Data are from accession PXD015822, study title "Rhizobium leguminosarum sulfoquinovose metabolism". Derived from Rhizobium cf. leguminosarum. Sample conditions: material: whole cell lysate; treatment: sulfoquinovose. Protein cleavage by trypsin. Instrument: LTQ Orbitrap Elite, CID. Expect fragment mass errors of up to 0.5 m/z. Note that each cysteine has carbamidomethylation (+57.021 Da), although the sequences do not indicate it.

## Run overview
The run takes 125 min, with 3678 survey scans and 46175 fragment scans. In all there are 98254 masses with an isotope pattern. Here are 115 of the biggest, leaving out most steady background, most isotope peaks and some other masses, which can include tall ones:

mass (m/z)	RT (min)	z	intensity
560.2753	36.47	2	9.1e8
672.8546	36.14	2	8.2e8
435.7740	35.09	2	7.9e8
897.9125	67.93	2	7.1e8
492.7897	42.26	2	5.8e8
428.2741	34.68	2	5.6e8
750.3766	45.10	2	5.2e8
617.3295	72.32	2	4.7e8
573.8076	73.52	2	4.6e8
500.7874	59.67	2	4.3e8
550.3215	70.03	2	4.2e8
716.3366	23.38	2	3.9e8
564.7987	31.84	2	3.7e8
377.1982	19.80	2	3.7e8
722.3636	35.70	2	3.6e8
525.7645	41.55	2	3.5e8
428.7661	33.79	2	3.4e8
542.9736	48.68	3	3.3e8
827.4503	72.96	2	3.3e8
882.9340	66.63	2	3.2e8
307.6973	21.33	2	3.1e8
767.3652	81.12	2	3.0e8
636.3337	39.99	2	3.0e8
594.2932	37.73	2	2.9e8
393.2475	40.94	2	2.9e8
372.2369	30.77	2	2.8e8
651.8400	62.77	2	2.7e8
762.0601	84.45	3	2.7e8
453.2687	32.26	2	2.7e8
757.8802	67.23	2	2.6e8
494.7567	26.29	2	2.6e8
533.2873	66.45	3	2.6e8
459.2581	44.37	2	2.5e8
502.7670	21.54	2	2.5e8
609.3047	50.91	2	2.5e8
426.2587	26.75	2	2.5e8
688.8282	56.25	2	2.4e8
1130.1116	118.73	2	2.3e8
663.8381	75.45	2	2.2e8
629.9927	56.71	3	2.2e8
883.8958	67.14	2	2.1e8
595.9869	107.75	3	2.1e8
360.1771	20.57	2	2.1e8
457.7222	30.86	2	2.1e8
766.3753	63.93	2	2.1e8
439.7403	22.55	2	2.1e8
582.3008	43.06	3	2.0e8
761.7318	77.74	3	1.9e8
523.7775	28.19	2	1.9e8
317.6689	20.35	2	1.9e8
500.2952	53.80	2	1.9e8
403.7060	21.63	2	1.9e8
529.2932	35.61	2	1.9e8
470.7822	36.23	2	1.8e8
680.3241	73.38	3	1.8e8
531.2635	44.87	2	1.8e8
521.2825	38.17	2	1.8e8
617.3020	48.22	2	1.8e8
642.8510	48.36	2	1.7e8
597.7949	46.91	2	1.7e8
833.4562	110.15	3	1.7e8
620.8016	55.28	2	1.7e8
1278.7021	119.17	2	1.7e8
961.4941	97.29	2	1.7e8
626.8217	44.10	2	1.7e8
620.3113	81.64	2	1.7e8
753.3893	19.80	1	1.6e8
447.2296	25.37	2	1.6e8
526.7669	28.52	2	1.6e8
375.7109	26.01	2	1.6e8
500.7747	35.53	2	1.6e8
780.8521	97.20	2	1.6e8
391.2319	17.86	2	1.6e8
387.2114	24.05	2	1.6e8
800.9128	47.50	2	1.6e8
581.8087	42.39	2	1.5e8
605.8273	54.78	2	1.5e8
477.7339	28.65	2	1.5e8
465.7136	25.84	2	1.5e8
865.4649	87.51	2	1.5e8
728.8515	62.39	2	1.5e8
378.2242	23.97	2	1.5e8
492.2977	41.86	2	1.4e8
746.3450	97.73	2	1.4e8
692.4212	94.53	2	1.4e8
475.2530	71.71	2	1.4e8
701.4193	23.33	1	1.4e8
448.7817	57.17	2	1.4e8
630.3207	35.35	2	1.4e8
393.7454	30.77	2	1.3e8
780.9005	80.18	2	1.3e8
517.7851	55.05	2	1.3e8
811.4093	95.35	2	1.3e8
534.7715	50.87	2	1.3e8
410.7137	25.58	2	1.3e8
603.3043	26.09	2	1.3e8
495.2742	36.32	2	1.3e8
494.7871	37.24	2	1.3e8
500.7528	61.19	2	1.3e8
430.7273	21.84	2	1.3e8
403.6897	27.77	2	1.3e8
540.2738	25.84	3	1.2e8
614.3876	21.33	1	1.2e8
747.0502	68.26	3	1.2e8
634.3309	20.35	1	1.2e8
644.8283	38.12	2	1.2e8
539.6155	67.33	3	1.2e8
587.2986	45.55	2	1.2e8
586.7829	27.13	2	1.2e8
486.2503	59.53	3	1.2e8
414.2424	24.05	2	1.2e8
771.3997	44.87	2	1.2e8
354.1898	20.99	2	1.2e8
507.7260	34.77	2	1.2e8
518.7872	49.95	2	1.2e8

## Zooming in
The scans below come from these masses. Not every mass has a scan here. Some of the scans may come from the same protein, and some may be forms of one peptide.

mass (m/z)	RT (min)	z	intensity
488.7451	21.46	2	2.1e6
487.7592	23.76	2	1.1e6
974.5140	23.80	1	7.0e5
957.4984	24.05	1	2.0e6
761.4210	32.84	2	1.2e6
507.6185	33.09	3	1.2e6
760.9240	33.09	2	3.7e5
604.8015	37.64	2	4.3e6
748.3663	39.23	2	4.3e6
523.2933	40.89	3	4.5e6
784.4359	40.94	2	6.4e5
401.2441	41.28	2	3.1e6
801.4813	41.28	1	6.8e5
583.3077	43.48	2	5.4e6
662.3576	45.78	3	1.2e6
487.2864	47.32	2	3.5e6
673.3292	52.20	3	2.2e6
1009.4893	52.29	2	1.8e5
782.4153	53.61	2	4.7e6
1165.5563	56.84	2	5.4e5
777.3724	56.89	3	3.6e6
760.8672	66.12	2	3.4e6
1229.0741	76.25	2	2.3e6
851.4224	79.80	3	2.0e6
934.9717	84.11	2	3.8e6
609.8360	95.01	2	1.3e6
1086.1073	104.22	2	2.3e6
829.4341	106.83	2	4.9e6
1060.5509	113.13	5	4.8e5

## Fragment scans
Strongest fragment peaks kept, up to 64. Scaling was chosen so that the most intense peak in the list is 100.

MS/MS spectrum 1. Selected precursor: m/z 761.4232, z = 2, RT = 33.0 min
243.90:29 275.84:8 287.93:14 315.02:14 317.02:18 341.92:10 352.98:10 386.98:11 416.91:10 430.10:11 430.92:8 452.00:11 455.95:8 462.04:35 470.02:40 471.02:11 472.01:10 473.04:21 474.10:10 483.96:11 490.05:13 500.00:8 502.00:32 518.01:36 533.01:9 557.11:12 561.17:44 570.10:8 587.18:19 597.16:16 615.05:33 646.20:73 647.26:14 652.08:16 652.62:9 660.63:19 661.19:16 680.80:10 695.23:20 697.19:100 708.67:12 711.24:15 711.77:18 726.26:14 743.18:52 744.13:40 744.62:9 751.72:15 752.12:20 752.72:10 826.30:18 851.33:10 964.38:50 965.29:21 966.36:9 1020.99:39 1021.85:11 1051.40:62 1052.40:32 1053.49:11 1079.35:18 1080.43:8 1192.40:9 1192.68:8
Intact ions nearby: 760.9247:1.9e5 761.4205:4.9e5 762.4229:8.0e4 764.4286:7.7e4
Sequence: VTQLDIRPQPPEK isolated at M+1 [99%]
Marked peaks: 462.04 [b8^2], 470.02 [y4], 471.02 [y4 M+1], 557.11 [b5], 695.23 [y6], 711.24 [y12^2], 751.72 [precursor-18^2], 826.30 [b7], 851.33 [y7], 964.38 [y8], 965.29 [y8 M+1], 1051.40 [b9], 1052.40 [b9 M+1], 1079.35 [y9], 1080.43 [y9 M+1], 1192.40 [y10]

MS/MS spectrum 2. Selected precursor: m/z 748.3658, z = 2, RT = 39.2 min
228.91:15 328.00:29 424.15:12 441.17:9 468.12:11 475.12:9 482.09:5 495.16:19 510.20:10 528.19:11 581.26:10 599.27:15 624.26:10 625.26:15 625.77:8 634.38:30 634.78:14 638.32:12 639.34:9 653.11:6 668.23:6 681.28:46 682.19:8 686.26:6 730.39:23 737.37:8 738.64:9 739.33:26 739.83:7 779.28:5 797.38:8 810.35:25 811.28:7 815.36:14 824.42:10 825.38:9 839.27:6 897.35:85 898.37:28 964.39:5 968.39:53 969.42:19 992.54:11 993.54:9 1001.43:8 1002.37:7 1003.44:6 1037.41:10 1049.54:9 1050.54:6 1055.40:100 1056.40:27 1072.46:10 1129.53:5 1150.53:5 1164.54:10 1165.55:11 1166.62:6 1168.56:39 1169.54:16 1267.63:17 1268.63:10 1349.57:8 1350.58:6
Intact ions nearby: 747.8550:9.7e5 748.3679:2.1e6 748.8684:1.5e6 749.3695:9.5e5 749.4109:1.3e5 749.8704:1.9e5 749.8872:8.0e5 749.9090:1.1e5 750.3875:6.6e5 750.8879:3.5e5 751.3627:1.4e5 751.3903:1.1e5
Sequence: VEVLSASEGEAGGYK [99%]
Marked peaks: 328.00 [b3], 424.15 [y4], 441.17 [b4], 495.16 [y5], 510.20 [b5-18], 528.19 [b5 or y11^2], 581.26 [b6-18], 599.27 [b6], 624.26 [y6], 625.26 [y13-18^2], 634.38 [y13^2], 668.23 [b7-18], 681.28 [y7], 682.19 [y7 M+1], 686.26 [b7], 739.33 [precursor-18^2], 797.38 [b8-18], 810.35 [y8], 811.28 [y8 M+1], 815.36 [b8], 897.35 [y9], 898.37 [y9 M+1], 968.39 [y10], 969.42 [y10 M+1], 1001.43 [b10], 1037.41 [y11-18], 1055.40 [y11], 1056.40 [y11 M+1], 1072.46 [b11], 1129.53 [b12], 1150.53 [y12-18], 1168.56 [y12], 1169.54 [y12 M+1], 1267.63 [y13], 1268.63 [y13 M+1], 1349.57 [b14], 1350.58 [b14 M+1]

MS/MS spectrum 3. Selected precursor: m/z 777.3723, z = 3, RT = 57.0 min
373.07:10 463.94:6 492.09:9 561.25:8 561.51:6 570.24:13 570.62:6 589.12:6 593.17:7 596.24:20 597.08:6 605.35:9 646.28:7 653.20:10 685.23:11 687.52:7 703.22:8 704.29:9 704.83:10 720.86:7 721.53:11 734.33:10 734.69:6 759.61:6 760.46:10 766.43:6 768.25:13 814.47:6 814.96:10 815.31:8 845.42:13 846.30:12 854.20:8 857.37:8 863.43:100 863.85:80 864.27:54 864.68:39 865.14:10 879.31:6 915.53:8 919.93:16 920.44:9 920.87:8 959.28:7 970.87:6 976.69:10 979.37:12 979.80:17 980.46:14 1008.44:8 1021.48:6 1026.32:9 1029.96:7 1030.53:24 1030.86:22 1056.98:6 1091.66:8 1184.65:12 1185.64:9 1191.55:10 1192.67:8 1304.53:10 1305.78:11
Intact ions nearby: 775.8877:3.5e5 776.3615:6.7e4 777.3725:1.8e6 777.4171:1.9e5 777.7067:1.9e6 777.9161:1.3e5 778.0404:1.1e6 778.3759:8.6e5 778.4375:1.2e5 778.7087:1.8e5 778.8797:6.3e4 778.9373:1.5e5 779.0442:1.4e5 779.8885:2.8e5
Sequence: VEQLLADHDAVLYCGGSETPR [90%]
Marked peaks: 373.07 [y3], 570.24 [y10^2], 596.24 [b11^2], 646.28 [y6], 653.20 [b12^2], 703.22 [y7], 734.33 [b13^2], 814.47 [b14^2], 845.42 [y8-18], 863.43 [y8], 979.80 [b18^2], 1008.44 [y9-18], 1021.48 [b9], 1026.32 [y9], 1029.96 [b19^2], 1191.55 [b11], 1192.67 [b11 M+1]

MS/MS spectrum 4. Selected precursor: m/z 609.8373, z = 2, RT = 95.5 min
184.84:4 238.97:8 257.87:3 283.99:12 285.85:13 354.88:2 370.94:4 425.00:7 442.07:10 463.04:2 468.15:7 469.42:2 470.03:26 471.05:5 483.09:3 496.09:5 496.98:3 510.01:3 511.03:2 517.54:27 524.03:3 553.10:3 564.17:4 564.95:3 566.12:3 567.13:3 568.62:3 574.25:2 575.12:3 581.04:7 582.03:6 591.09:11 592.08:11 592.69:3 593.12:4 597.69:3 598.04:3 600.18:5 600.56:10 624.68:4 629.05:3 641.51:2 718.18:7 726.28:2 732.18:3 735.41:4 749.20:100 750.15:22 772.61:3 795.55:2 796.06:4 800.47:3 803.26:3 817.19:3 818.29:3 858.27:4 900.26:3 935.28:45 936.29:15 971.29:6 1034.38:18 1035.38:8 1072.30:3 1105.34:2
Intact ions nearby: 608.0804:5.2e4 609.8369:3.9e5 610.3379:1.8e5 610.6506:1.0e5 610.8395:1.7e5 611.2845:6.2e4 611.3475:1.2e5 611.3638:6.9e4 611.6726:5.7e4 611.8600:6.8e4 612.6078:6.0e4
Sequence: LAVWPFWATK [99%]
Marked peaks: 283.99 [b3], 442.07 [a4], 468.15 [y7^2], 470.03 [b4], 471.05 [b4 M+1], 517.54 [y8^2], 553.10 [y9^2], 567.13 [b5], 600.56 [precursor-18^2], 732.18 [y6-17], 749.20 [y6], 750.15 [y6 M+1], 900.26 [b7], 935.28 [y7], 936.29 [y7 M+1], 971.29 [b8], 1034.38 [y8], 1035.38 [y8 M+1], 1072.30 [b9], 1105.34 [y9]

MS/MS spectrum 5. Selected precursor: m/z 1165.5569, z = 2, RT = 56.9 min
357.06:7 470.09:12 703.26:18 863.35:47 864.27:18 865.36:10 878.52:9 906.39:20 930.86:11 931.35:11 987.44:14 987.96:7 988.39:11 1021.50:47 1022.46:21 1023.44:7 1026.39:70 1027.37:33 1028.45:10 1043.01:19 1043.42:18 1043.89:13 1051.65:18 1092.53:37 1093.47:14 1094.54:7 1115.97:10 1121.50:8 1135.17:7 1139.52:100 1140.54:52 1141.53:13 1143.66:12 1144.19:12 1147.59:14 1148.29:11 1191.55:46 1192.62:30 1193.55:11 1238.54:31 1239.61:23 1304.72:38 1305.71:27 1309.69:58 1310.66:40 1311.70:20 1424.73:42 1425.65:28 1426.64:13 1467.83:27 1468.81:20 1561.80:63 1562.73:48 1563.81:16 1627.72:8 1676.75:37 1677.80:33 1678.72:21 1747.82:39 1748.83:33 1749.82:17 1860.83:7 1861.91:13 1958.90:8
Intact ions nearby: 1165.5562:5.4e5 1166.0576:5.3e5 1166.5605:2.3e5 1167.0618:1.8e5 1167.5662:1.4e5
Same neutral mass as scan 3, in a different charge state and at about the same time. Recurring here: scan 3's b9, b11, y7, y8 and y9.
Sequence: VEQLLADHDAVLYCGGSETPR [99%]
Marked peaks: 357.06 [b3], 703.26 [y7], 863.35 [y8], 864.27 [y8 M+1], 878.52 [a8], 906.39 [b8], 930.86 [y17^2], 987.44 [y18^2], 1021.50 [b9], 1022.46 [b9 M+1], 1026.39 [y9], 1027.37 [y9 M+1], 1051.65 [y19^2], 1092.53 [b10], 1093.47 [b10 M+1], 1115.97 [y20^2], 1121.50 [y10-18], 1139.52 [y10], 1140.54 [y10 M+1], 1191.55 [b11], 1192.62 [b11 M+1], 1238.54 [y11], 1239.61 [y11 M+1], 1304.72 [b12], 1305.71 [b12 M+1], 1309.69 [y12], 1310.66 [y12 M+1], 1424.73 [y13], 1425.65 [y13 M+1], 1467.83 [b13], 1468.81 [b13 M+1], 1561.80 [y14], 1562.73 [y14 M+1], 1627.72 [b14], 1676.75 [y15], 1677.80 [y15 M+1], 1747.82 [y16], 1748.83 [y16 M+1], 1860.83 [y17]

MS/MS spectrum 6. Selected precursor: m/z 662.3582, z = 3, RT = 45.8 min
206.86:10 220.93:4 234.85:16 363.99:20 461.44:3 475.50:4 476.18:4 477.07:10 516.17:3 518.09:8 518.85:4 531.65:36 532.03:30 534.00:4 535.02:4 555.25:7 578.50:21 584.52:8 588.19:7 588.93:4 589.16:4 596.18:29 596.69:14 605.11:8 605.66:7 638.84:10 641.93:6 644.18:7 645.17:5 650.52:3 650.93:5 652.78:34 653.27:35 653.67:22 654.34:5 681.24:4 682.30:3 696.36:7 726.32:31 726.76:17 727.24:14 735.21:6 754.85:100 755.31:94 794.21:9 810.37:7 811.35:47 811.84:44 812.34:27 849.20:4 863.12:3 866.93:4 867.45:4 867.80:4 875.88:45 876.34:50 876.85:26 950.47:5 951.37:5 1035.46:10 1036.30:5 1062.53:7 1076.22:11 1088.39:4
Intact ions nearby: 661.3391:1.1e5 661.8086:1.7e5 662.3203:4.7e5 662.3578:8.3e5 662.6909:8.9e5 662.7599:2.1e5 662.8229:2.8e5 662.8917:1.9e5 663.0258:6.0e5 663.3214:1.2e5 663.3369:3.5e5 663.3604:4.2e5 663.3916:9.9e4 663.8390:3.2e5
Sequence: AYELGFIRPQPATVHTGK [99%]
Marked peaks: 206.86 [a2], 234.85 [b2], 363.99 [b3], 477.07 [b4], 516.17 [b5-18], 518.09 [y10^2], 534.00 [b5], 584.52 [y16^3], 588.19 [b10^2], 596.18 [y11^2], 638.84 [y17^3], 653.27 [y12^2], 681.24 [b6], 726.32 [y13^2], 754.85 [y14^2], 794.21 [b7], 810.37 [y8], 811.35 [y15^2], 876.34 [y16^2], 950.47 [b8], 1035.46 [y10], 1036.30 [y10 M+1]

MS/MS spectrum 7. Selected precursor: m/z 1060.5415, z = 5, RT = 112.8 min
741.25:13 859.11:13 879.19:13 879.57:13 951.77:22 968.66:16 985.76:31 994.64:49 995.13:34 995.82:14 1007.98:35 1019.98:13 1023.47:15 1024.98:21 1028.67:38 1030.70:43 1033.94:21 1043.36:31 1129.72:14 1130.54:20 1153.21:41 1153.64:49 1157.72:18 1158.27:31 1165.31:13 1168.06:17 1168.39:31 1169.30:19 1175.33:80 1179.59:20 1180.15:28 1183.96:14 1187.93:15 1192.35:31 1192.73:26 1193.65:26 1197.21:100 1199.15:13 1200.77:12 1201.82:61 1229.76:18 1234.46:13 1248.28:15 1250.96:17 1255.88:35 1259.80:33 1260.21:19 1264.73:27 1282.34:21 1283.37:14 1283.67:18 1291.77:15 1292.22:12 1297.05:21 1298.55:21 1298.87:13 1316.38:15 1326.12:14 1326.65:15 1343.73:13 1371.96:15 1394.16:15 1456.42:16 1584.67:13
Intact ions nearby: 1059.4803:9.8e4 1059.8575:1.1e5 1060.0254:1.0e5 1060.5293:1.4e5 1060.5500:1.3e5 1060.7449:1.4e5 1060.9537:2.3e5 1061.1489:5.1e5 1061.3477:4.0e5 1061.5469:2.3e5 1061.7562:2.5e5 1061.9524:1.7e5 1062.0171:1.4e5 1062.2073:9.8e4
Sequence: no peptide assigned

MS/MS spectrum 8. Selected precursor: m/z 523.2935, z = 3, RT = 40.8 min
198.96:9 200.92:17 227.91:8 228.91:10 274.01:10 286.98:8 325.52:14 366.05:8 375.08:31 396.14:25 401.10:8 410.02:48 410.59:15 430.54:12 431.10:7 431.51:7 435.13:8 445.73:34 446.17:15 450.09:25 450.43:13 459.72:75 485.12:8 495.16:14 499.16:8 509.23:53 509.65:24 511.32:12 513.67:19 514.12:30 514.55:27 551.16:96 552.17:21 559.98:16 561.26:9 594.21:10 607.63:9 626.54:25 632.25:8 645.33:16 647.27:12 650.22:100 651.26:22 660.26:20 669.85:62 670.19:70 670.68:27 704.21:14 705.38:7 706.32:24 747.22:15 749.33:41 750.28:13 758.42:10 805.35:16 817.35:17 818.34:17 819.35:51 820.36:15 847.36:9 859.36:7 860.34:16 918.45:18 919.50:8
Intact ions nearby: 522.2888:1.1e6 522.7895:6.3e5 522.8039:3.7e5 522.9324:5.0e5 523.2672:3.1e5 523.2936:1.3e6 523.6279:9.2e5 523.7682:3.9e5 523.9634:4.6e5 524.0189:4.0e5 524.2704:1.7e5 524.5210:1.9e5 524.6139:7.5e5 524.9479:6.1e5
Sequence: ITHLPSGIVVTSSEK [99%]
Marked peaks: 375.08 [y7^2], 401.10 [b8-18^2], 410.02 [b8^2], 450.09 [y4], 459.72 [b9^2], 509.23 [b10^2], 551.16 [y5], 559.98 [b11^2], 594.21 [b12-18^2], 632.25 [y6-18], 647.27 [b13^2], 650.22 [y6], 651.26 [y6 M+1], 706.32 [b7], 749.33 [y7], 750.28 [y7 M+1], 819.35 [b8], 820.36 [b8 M+1], 918.45 [b9]

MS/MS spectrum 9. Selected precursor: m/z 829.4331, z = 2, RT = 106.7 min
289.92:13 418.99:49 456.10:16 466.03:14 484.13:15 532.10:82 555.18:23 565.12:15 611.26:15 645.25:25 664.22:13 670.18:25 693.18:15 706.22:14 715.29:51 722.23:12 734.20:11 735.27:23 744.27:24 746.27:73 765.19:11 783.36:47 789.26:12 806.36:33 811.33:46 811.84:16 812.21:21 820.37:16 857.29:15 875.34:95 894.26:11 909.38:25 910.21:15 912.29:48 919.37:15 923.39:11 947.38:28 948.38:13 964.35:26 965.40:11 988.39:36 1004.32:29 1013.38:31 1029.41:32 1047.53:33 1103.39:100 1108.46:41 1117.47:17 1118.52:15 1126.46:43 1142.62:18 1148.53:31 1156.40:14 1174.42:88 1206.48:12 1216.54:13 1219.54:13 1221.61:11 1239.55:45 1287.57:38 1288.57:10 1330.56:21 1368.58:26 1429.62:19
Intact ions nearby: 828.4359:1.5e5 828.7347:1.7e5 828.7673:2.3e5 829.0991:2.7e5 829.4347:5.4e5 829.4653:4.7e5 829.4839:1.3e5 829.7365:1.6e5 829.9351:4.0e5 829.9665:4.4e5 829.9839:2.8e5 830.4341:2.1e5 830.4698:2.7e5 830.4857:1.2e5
Sequence: AVAELADLETLLEDR [99%]
Marked peaks: 289.92 [y2], 418.99 [y3], 456.10 [a5], 484.13 [b5], 532.10 [y4], 555.18 [b6], 645.25 [y5], 670.18 [b7], 744.27 [y13^2], 746.27 [y6], 765.19 [b8-18], 783.36 [b8], 820.37 [precursor-18^2], 857.29 [y7-18], 875.34 [y7], 894.26 [b9-18], 912.29 [b9], 988.39 [y8], 1013.38 [b10], 1103.39 [y9], 1108.46 [b11-18], 1126.46 [b11], 1174.42 [y10], 1221.61 [b12-18], 1239.55 [b12], 1287.57 [y11], 1288.57 [y11 M+1], 1368.58 [b13]

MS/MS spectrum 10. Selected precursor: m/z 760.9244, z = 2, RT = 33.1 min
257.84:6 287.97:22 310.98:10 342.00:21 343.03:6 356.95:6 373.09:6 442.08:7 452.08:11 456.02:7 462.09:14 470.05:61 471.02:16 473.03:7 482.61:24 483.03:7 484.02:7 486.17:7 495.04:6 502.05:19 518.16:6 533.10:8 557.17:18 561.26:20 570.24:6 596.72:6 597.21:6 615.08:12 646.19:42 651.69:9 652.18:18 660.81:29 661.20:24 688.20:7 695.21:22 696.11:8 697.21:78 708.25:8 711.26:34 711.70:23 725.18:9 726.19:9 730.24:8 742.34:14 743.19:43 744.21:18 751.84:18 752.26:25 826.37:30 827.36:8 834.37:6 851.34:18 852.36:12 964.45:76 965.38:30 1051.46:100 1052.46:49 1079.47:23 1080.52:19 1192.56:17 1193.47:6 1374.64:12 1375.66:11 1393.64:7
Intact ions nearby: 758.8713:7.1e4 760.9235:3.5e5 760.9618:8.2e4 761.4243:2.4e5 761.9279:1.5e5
Sequence: VTQLDIRPQPPEK [99%]
Marked peaks: 310.98 [b3-18], 373.09 [y3], 442.08 [b4], 452.08 [y4-18], 470.05 [y4], 471.02 [y4 M+1], 482.61 [y8^2], 557.17 [b5], 596.72 [y10^2], 660.81 [y11^2], 695.21 [y6], 696.11 [y6 M+1], 711.26 [y12^2], 751.84 [precursor-18^2], 826.37 [b7], 827.36 [b7 M+1], 834.37 [y7-17], 851.34 [y7], 852.36 [y7 M+1], 964.45 [y8], 965.38 [y8 M+1], 1051.46 [b9], 1052.46 [b9 M+1], 1079.47 [y9], 1080.52 [y9 M+1], 1192.56 [y10], 1193.47 [y10 M+1], 1374.64 [b12], 1375.66 [b12 M+1]

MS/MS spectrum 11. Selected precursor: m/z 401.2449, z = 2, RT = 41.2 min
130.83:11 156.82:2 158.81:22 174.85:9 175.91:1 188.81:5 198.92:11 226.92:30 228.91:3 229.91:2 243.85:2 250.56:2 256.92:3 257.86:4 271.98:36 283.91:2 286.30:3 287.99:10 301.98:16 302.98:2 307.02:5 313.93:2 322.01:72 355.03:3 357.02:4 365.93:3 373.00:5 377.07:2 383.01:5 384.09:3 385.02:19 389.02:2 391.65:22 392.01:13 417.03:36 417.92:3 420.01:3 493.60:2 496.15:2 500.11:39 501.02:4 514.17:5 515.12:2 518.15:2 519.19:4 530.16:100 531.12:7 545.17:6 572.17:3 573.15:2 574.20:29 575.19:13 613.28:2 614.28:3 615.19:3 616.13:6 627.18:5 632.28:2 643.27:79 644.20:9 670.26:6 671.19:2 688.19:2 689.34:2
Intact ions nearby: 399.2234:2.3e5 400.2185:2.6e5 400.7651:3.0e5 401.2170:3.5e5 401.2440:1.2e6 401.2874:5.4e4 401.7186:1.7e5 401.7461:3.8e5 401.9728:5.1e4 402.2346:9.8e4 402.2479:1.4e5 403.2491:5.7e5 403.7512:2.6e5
Sequence: SAILEIR [98%]
Marked peaks: 130.83 [a2], 156.82 [y1-18], 158.81 [b2], 174.85 [y1], 271.98 [b3], 287.99 [y2], 322.01 [y5^2], 357.02 [a4], 385.02 [b4], 392.01 [precursor-18^2], 417.03 [y3], 417.92 [y3 M+1], 514.17 [b5], 515.12 [b5 M+1], 530.16 [y4], 531.12 [y4 M+1], 627.18 [b6], 643.27 [y5], 644.20 [y5 M+1]

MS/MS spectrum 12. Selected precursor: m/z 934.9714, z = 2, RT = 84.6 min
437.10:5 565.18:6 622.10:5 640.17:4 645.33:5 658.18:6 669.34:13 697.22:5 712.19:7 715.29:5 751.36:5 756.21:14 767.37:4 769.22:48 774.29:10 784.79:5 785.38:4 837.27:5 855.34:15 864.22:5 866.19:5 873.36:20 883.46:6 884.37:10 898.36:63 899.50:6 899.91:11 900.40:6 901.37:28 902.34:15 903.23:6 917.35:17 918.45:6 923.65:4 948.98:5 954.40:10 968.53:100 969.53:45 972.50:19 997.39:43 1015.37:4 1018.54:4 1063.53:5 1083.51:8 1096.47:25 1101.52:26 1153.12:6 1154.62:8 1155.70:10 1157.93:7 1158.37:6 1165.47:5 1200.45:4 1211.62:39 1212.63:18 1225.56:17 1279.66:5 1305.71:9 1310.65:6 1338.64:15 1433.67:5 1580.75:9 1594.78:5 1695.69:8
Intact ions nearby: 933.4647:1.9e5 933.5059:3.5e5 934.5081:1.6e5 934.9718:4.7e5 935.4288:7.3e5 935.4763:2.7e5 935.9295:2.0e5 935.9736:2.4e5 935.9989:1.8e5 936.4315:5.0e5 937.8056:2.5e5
Sequence: ENIDSVGWPSDPILAGAK [90%]
Marked peaks: 640.17 [b6-18], 658.18 [b6], 669.34 [y7], 697.22 [b7-18], 715.29 [b7], 767.37 [y8-17], 873.36 [a8], 883.46 [b8-18], 884.37 [b8-17], 901.37 [b8], 902.34 [b8 M+1], 968.53 [y10], 969.53 [y10 M+1], 1154.62 [y11], 1200.45 [b11], 1211.62 [y12], 1212.63 [y12 M+1], 1279.66 [b12-18], 1310.65 [y13], 1594.78 [b15]

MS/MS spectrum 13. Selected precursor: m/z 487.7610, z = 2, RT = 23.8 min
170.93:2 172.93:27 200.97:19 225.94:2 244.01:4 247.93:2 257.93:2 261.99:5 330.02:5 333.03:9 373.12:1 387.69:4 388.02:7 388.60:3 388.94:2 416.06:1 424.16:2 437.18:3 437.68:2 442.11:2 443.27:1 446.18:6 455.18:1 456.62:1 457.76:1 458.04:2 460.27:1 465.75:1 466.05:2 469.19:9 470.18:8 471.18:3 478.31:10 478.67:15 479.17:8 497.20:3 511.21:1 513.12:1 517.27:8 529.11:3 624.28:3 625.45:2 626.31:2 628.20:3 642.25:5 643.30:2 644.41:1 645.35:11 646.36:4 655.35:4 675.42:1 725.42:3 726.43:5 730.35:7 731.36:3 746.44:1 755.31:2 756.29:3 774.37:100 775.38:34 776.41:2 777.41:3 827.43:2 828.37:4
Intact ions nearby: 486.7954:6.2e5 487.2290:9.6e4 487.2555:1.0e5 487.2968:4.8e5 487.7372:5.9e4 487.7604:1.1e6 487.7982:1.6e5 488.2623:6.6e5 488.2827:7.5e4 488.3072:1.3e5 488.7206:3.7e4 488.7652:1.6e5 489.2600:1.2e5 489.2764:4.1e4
Sequence: TVEQAIADK [99%]
Marked peaks: 172.93 [a2], 200.97 [b2], 244.01 [y2-18], 261.99 [y2], 330.02 [b3], 333.03 [y3], 387.69 [y7^2], 437.18 [y8^2], 446.18 [y4], 458.04 [b4], 478.67 [precursor-18^2], 517.27 [y5], 529.11 [b5], 624.28 [b6-18], 628.20 [y6-17], 642.25 [b6], 643.30 [b6 M+1], 645.35 [y6], 646.36 [y6 M+1], 756.29 [y7-18], 774.37 [y7], 775.38 [y7 M+1], 828.37 [b8]

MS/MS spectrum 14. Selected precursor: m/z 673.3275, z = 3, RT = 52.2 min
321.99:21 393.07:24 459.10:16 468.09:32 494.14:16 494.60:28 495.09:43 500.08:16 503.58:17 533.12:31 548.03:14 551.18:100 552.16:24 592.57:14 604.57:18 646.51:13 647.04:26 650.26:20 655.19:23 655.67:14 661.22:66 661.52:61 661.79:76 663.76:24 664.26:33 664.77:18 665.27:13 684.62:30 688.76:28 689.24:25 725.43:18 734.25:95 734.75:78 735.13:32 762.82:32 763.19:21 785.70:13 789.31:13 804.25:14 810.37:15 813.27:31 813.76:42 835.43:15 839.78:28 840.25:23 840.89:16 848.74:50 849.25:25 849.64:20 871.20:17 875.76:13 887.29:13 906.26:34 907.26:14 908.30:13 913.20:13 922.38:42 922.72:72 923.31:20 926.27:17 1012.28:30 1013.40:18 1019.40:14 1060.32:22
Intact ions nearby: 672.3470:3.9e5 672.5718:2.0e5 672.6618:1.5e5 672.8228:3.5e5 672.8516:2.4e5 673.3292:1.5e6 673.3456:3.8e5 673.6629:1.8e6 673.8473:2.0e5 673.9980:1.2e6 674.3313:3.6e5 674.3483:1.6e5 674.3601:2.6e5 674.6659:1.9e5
Sequence: HIVVVGGGDTASDCVGTAFR [99%]
Marked peaks: 321.99 [y2 or a3], 393.07 [y3], 468.09 [b10^2], 494.14 [y4], 551.18 [y5], 552.16 [y5 M+1], 592.57 [y11^2], 604.57 [b13^2], 650.26 [y6 or y12^2], 684.62 [b14^2], 725.43 [b15-18^2], 734.25 [b15^2], 762.82 [b16^2], 810.37 [y7], 813.76 [b17^2], 848.74 [b18^2], 922.72 [b19^2], 1012.28 [y9], 1013.40 [y9 M+1]

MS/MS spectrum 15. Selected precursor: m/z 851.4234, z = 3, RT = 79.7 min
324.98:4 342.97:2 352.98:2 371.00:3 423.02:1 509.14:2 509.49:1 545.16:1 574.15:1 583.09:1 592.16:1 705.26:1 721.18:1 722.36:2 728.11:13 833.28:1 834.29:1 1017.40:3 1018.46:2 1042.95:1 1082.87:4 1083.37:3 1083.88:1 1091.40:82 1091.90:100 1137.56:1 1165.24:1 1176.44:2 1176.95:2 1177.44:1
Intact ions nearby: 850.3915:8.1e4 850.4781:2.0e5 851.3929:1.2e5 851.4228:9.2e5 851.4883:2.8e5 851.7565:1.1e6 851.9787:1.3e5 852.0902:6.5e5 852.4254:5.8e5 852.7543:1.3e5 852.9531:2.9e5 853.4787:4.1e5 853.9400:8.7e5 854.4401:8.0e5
Sequence: EAGIPGTDLAGVHDAMPYLVQQNR [60%]
Marked peaks: 342.97 [a4], 371.00 [b4], 509.14 [y8^2], 728.11 [y20^3], 1017.40 [y8], 1018.46 [y8 M+1], 1091.90 [y20^2]

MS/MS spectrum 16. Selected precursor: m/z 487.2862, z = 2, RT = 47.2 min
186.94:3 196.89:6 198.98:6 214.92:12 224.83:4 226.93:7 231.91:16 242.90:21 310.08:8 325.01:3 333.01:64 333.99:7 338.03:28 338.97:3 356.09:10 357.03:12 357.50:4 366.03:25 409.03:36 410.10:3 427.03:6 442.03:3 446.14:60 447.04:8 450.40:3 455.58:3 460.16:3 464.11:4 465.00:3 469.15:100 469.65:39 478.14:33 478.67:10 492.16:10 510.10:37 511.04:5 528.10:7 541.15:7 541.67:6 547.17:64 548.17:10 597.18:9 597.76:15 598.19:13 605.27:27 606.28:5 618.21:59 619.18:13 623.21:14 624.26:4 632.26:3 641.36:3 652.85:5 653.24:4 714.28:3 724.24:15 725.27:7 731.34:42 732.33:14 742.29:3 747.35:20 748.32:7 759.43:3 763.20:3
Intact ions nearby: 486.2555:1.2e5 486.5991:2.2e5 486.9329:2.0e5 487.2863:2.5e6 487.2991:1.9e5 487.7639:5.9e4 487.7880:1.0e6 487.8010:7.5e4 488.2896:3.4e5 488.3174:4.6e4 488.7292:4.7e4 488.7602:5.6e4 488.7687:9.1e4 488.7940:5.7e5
Sequence: EIIATITGR [99%]
Marked peaks: 214.92 [a2 or y2-17], 231.91 [y2], 242.90 [b2], 333.01 [y3], 338.03 [b3-18], 356.09 [b3], 366.03 [y7^2], 427.03 [b4], 446.14 [y4], 447.04 [y4 M+1], 478.14 [precursor-18^2], 528.10 [b5], 547.17 [y5], 548.17 [y5 M+1], 618.21 [y6], 619.18 [y6 M+1], 623.21 [b6-18], 624.26 [b6-18 M+1], 641.36 [b6], 724.24 [b7-18], 725.27 [b7-18 M+1], 731.34 [y7], 732.33 [y7 M+1], 742.29 [b7]

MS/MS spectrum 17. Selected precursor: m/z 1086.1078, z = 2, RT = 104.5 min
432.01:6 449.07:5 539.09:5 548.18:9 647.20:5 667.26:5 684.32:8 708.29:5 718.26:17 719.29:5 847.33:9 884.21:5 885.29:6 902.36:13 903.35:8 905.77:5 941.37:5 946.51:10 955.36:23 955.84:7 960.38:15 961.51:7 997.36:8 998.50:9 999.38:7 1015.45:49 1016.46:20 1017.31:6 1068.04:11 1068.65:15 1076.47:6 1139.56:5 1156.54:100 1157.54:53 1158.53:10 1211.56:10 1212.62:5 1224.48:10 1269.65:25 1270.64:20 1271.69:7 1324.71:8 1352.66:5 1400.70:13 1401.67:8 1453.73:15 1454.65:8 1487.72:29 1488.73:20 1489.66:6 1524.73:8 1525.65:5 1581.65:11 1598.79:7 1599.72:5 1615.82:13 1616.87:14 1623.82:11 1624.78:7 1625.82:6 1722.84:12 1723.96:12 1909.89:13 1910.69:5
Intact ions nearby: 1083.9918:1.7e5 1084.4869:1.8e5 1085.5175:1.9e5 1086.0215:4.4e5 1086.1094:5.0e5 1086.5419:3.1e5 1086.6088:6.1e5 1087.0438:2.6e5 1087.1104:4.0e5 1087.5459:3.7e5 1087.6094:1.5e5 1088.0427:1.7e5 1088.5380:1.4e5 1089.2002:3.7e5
Sequence: no peptide assigned

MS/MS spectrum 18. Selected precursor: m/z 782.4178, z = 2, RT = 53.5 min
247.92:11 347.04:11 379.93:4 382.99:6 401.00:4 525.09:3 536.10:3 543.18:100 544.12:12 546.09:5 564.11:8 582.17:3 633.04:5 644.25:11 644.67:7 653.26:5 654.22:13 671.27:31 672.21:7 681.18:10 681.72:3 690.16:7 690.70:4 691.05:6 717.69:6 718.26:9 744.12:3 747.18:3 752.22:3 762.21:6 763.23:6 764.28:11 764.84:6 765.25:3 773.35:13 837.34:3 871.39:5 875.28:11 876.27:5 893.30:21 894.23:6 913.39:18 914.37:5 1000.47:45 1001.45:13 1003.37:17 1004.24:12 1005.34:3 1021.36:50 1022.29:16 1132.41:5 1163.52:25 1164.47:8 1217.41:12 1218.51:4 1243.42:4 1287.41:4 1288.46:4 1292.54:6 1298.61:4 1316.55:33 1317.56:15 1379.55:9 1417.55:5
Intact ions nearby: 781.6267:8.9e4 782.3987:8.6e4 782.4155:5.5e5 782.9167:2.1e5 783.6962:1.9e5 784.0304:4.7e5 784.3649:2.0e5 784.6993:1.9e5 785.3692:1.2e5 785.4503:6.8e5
Sequence: LASEYSELQPVVTK [99%]
Marked peaks: 247.92 [y2], 347.04 [y3], 382.99 [b4-18], 401.00 [b4], 536.10 [a5], 543.18 [y5], 544.12 [y5 M+1], 546.09 [b5-18], 564.11 [b5], 582.17 [y10^2], 633.04 [b6-18], 653.26 [y6-18], 654.22 [y6-17], 671.27 [y6], 672.21 [y6 M+1], 681.18 [y12-18^2], 690.16 [y12^2], 752.22 [a7], 762.21 [b7-18], 773.35 [precursor-18^2], 875.28 [b8-18], 893.30 [b8], 894.23 [b8 M+1], 913.39 [y8], 914.37 [y8 M+1], 1000.47 [y9], 1001.45 [y9 M+1], 1003.37 [b9-18], 1004.24 [b9-18 M+1], 1021.36 [b9], 1022.29 [b9 M+1], 1163.52 [y10], 1164.47 [y10 M+1], 1217.41 [b11], 1218.51 [b11 M+1], 1292.54 [y11], 1298.61 [b12-18], 1316.55 [b12], 1317.56 [b12 M+1], 1379.55 [y12], 1417.55 [b13]

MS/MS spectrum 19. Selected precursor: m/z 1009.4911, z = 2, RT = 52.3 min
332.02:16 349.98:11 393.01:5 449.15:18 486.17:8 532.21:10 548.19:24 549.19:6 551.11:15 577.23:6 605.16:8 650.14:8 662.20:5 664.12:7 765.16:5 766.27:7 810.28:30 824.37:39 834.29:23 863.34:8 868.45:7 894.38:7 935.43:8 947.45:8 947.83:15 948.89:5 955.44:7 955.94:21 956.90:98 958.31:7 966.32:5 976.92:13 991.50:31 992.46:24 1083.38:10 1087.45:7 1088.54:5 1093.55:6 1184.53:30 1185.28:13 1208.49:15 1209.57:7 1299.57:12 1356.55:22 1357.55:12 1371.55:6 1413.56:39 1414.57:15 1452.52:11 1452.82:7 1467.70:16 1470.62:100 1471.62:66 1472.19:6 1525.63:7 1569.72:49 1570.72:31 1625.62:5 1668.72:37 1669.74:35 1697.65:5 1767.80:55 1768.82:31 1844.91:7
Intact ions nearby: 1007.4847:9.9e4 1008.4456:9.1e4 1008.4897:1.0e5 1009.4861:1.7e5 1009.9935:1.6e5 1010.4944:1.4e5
Same neutral mass as scan 14, in a different charge state and at about the same time. Shared peaks include scan 14's y3, y5 and y7.
Sequence: HIVVVGGGDTASDCVGTAFR [99%]
Marked peaks: 332.02 [b3-18], 349.98 [b3], 393.01 [y3], 449.15 [b4], 548.19 [b5], 549.19 [b5 M+1], 551.11 [y5], 577.23 [a6], 662.20 [b7], 810.28 [y7], 834.29 [b9], 935.43 [b10], 1083.38 [y10], 1093.55 [b12], 1184.53 [y11], 1208.49 [b13], 1209.57 [b13 M+1], 1299.57 [y12], 1356.55 [y13], 1357.55 [y13 M+1], 1413.56 [y14], 1414.57 [y14 M+1], 1452.52 [y15-18], 1467.70 [b15], 1470.62 [y15], 1471.62 [y15 M+1], 1569.72 [y16], 1570.72 [y16 M+1], 1625.62 [b17], 1668.72 [y17], 1669.74 [y17 M+1], 1767.80 [y18], 1768.82 [y18 M+1]

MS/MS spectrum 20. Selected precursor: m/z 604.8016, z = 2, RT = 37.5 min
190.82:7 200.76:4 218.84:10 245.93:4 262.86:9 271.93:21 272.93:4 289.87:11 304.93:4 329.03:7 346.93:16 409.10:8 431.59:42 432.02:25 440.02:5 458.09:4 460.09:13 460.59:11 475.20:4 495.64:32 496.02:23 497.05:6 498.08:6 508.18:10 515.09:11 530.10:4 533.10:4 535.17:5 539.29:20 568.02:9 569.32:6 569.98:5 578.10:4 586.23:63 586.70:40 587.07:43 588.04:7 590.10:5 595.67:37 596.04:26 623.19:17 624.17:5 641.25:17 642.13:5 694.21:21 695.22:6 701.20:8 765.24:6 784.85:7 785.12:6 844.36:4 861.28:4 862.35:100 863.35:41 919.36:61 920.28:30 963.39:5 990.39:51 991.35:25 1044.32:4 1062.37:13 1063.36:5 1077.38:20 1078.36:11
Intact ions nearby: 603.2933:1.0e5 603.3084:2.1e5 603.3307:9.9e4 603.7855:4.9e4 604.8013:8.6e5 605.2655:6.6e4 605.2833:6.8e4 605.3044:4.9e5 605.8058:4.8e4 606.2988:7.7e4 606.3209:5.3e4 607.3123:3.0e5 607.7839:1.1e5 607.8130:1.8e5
Sequence: MSAGPAADVYVK [99%]
Marked peaks: 218.84 [b2], 245.93 [y2], 271.93 [b3-18], 289.87 [b3], 329.03 [b4-18], 346.93 [b4], 409.10 [y3], 431.59 [y8^2], 460.09 [y9^2], 495.64 [y10^2], 498.08 [b6-17], 508.18 [y4], 515.09 [b6], 539.29 [y11^2], 586.23 [b7], 595.67 [precursor-18^2], 623.19 [y5], 624.17 [y5 M+1], 694.21 [y6], 695.22 [y6 M+1], 701.20 [b8], 765.24 [y7], 844.36 [y8-18], 862.35 [y8], 863.35 [y8 M+1], 919.36 [y9], 920.28 [y9 M+1], 963.39 [b10], 990.39 [y10], 991.35 [y10 M+1], 1044.32 [b11-18], 1062.37 [b11], 1063.36 [b11 M+1], 1077.38 [y11], 1078.36 [y11 M+1]

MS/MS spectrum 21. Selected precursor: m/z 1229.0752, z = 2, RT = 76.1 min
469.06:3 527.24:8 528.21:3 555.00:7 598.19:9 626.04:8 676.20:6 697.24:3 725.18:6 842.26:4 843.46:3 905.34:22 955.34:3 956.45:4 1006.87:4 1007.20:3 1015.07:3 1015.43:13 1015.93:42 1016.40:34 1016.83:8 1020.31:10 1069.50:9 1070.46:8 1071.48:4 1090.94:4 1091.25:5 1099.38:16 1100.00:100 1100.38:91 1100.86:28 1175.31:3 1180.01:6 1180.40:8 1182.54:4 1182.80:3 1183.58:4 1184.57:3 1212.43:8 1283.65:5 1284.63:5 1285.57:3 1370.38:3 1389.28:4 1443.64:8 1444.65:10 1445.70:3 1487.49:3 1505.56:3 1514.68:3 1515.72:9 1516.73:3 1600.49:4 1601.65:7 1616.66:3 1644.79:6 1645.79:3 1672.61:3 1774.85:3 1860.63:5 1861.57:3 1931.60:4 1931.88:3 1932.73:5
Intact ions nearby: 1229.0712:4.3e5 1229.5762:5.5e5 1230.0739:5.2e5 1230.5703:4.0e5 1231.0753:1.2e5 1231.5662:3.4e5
Sequence: VCPAPCEEACTLNLEDAPVAIK [90%]
Marked peaks: 527.24 [y5], 528.21 [y5 M+1], 598.19 [y6], 842.26 [y8], 955.34 [y9], 1015.93 [y18^2], 1069.50 [y10], 1070.46 [y10 M+1], 1100.00 [y20^2], 1182.54 [y11], 1283.65 [y12], 1284.63 [y12 M+1], 1370.38 [b12-18], 1443.64 [y13], 1514.68 [y14]

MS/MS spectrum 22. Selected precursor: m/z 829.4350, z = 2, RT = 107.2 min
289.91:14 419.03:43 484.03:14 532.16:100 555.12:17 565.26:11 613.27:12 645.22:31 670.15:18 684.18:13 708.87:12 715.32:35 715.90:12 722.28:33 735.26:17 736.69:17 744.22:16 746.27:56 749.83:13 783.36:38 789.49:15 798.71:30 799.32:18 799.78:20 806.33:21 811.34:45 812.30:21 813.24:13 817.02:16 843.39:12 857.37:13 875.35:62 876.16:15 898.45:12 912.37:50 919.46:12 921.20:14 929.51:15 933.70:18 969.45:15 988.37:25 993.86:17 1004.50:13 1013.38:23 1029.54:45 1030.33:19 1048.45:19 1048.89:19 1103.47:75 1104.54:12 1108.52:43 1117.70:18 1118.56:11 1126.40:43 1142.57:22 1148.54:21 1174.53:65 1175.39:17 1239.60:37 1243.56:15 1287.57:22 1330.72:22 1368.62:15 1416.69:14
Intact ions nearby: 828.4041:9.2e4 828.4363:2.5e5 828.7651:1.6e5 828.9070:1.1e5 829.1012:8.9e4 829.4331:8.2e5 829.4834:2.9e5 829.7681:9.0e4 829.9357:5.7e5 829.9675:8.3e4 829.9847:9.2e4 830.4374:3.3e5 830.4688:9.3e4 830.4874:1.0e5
Same precursor as scan 9. Shared peaks include scan 9's y5, y6, y7, y8, y9, y10, y11 and y13^2.
Sequence: AVAELADLETLLEDR [99%]
Marked peaks: 289.91 [y2], 419.03 [y3], 484.03 [b5], 532.16 [y4], 555.12 [b6], 645.22 [y5], 670.15 [b7], 708.87 [y12^2], 744.22 [y13^2], 746.27 [y6], 783.36 [b8], 857.37 [y7-18], 875.35 [y7], 876.16 [y7 M+1], 912.37 [b9], 988.37 [y8], 1013.38 [b10], 1103.47 [y9], 1104.54 [y9 M+1], 1108.52 [b11-18], 1126.40 [b11], 1174.53 [y10], 1175.39 [y10 M+1], 1239.60 [b12], 1287.57 [y11], 1368.62 [b13], 1416.69 [y12]

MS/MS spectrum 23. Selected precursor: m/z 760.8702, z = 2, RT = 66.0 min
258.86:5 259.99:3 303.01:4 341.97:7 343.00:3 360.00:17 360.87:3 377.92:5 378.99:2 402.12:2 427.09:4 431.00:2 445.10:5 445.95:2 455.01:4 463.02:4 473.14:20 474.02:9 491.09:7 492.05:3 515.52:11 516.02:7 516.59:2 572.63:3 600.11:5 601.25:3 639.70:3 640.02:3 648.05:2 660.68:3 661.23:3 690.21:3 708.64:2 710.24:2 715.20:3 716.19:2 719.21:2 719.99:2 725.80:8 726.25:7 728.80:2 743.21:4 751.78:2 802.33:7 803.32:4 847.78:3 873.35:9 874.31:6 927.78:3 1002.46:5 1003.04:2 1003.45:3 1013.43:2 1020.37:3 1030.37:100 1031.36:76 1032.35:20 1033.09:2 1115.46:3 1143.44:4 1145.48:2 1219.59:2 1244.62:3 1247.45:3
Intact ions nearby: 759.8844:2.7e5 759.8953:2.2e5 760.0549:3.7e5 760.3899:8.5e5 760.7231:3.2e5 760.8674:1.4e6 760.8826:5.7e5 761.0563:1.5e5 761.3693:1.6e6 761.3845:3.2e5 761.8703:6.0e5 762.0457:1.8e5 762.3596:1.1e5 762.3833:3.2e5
Sequence: EFTIPMSDPEVQK [95%]
Marked peaks: 258.86 [b2-18], 360.00 [b3-18], 360.87 [b3-18 M+1], 377.92 [b3], 463.02 [a4], 473.14 [b4-18], 491.09 [b4], 492.05 [b4 M+1], 515.52 [y9^2], 600.11 [y5], 715.20 [y6], 719.21 [b6], 802.33 [y7], 803.32 [y7 M+1], 1030.37 [y9], 1031.36 [y9 M+1], 1143.44 [y10], 1244.62 [y11]

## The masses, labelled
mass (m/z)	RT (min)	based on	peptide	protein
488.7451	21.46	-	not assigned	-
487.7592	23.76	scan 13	TVEQAIADK	Glutamate synthase (NADPH/NADH) small chain (A0A7W9ZUT2)
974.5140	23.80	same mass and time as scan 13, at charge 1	TVEQAIADK	Glutamate synthase (NADPH/NADH) small chain (A0A7W9ZUT2)
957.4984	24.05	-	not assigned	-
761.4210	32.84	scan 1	VTQLDIRPQPPEK isolated at M+1	Glutamate synthase (NADPH/NADH) small chain (A0A7W9ZUT2)
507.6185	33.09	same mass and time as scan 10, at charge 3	VTQLDIRPQPPEK	Glutamate synthase (NADPH/NADH) small chain (A0A7W9ZUT2)
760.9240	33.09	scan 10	VTQLDIRPQPPEK	Glutamate synthase (NADPH/NADH) small chain (A0A7W9ZUT2)
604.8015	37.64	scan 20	MSAGPAADVYVK	prfA
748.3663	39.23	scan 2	VEVLSASEGEAGGYK	prfA
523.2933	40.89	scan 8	ITHLPSGIVVTSSEK	prfA
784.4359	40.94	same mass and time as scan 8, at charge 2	ITHLPSGIVVTSSEK	prfA
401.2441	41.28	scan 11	SAILEIR	prfA
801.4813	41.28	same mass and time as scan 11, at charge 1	SAILEIR	prfA
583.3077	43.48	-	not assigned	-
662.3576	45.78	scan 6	AYELGFIRPQPATVHTGK	Glutamate synthase (NADPH/NADH) small chain (A0A7W9ZUT2)
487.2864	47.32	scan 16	EIIATITGR	prfA
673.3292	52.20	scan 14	HIVVVGGGDTASDCVGTAFR	Glutamate synthase (NADPH/NADH) small chain (A0A7W9ZUT2)
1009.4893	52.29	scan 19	HIVVVGGGDTASDCVGTAFR	Glutamate synthase (NADPH/NADH) small chain (A0A7W9ZUT2)
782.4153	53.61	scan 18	LASEYSELQPVVTK	prfA
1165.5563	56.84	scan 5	VEQLLADHDAVLYCGGSETPR	Glutamate synthase (NADPH/NADH) small chain (A0A7W9ZUT2)
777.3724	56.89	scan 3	VEQLLADHDAVLYCGGSETPR	Glutamate synthase (NADPH/NADH) small chain (A0A7W9ZUT2)
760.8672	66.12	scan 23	EFTIPMSDPEVQK	Glutamate synthase (NADPH/NADH) small chain (A0A7W9ZUT2)
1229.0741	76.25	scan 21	VCPAPCEEACTLNLEDAPVAIK	Glutamate synthase (NADPH/NADH) small chain (A0A7W9ZUT2)
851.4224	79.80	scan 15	EAGIPGTDLAGVHDAMPYLVQQNR (uncertain)	Glutamate synthase (NADPH/NADH) small chain (A0A7W9ZUT2), if the peptide is right
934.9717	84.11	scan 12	ENIDSVGWPSDPILAGAK	Glutamate synthase (NADPH/NADH) small chain (A0A7W9ZUT2)
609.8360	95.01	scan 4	LAVWPFWATK	Glutamate synthase (NADPH/NADH) small chain (A0A7W9ZUT2)
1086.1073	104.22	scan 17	not assigned	-
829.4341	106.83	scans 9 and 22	AVAELADLETLLEDR	a variant or close relative of prfA
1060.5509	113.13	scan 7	not assigned	-

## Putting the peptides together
- Scans 1, 3, 4, 5, 6, 10, 12, 13, 14, 19, 21 and 23: 9 peptides of Glutamate synthase (NADPH/NADH) small chain (GGE66_003091, A0A7W9ZUT2, Rhizobium leguminosarum). These scans cover residues 29-41, 98-146, 224-244, 273-310, 316-328 and 332-341 of its 484 residues. Scan 15 may belong here too.
- Scans 2, 8, 9, 11, 16, 18, 20 and 22: 7 peptides of Peptide chain release factor 1 (prfA, B5ZRR4, Rhizobium leguminosarum) or of its close relatives.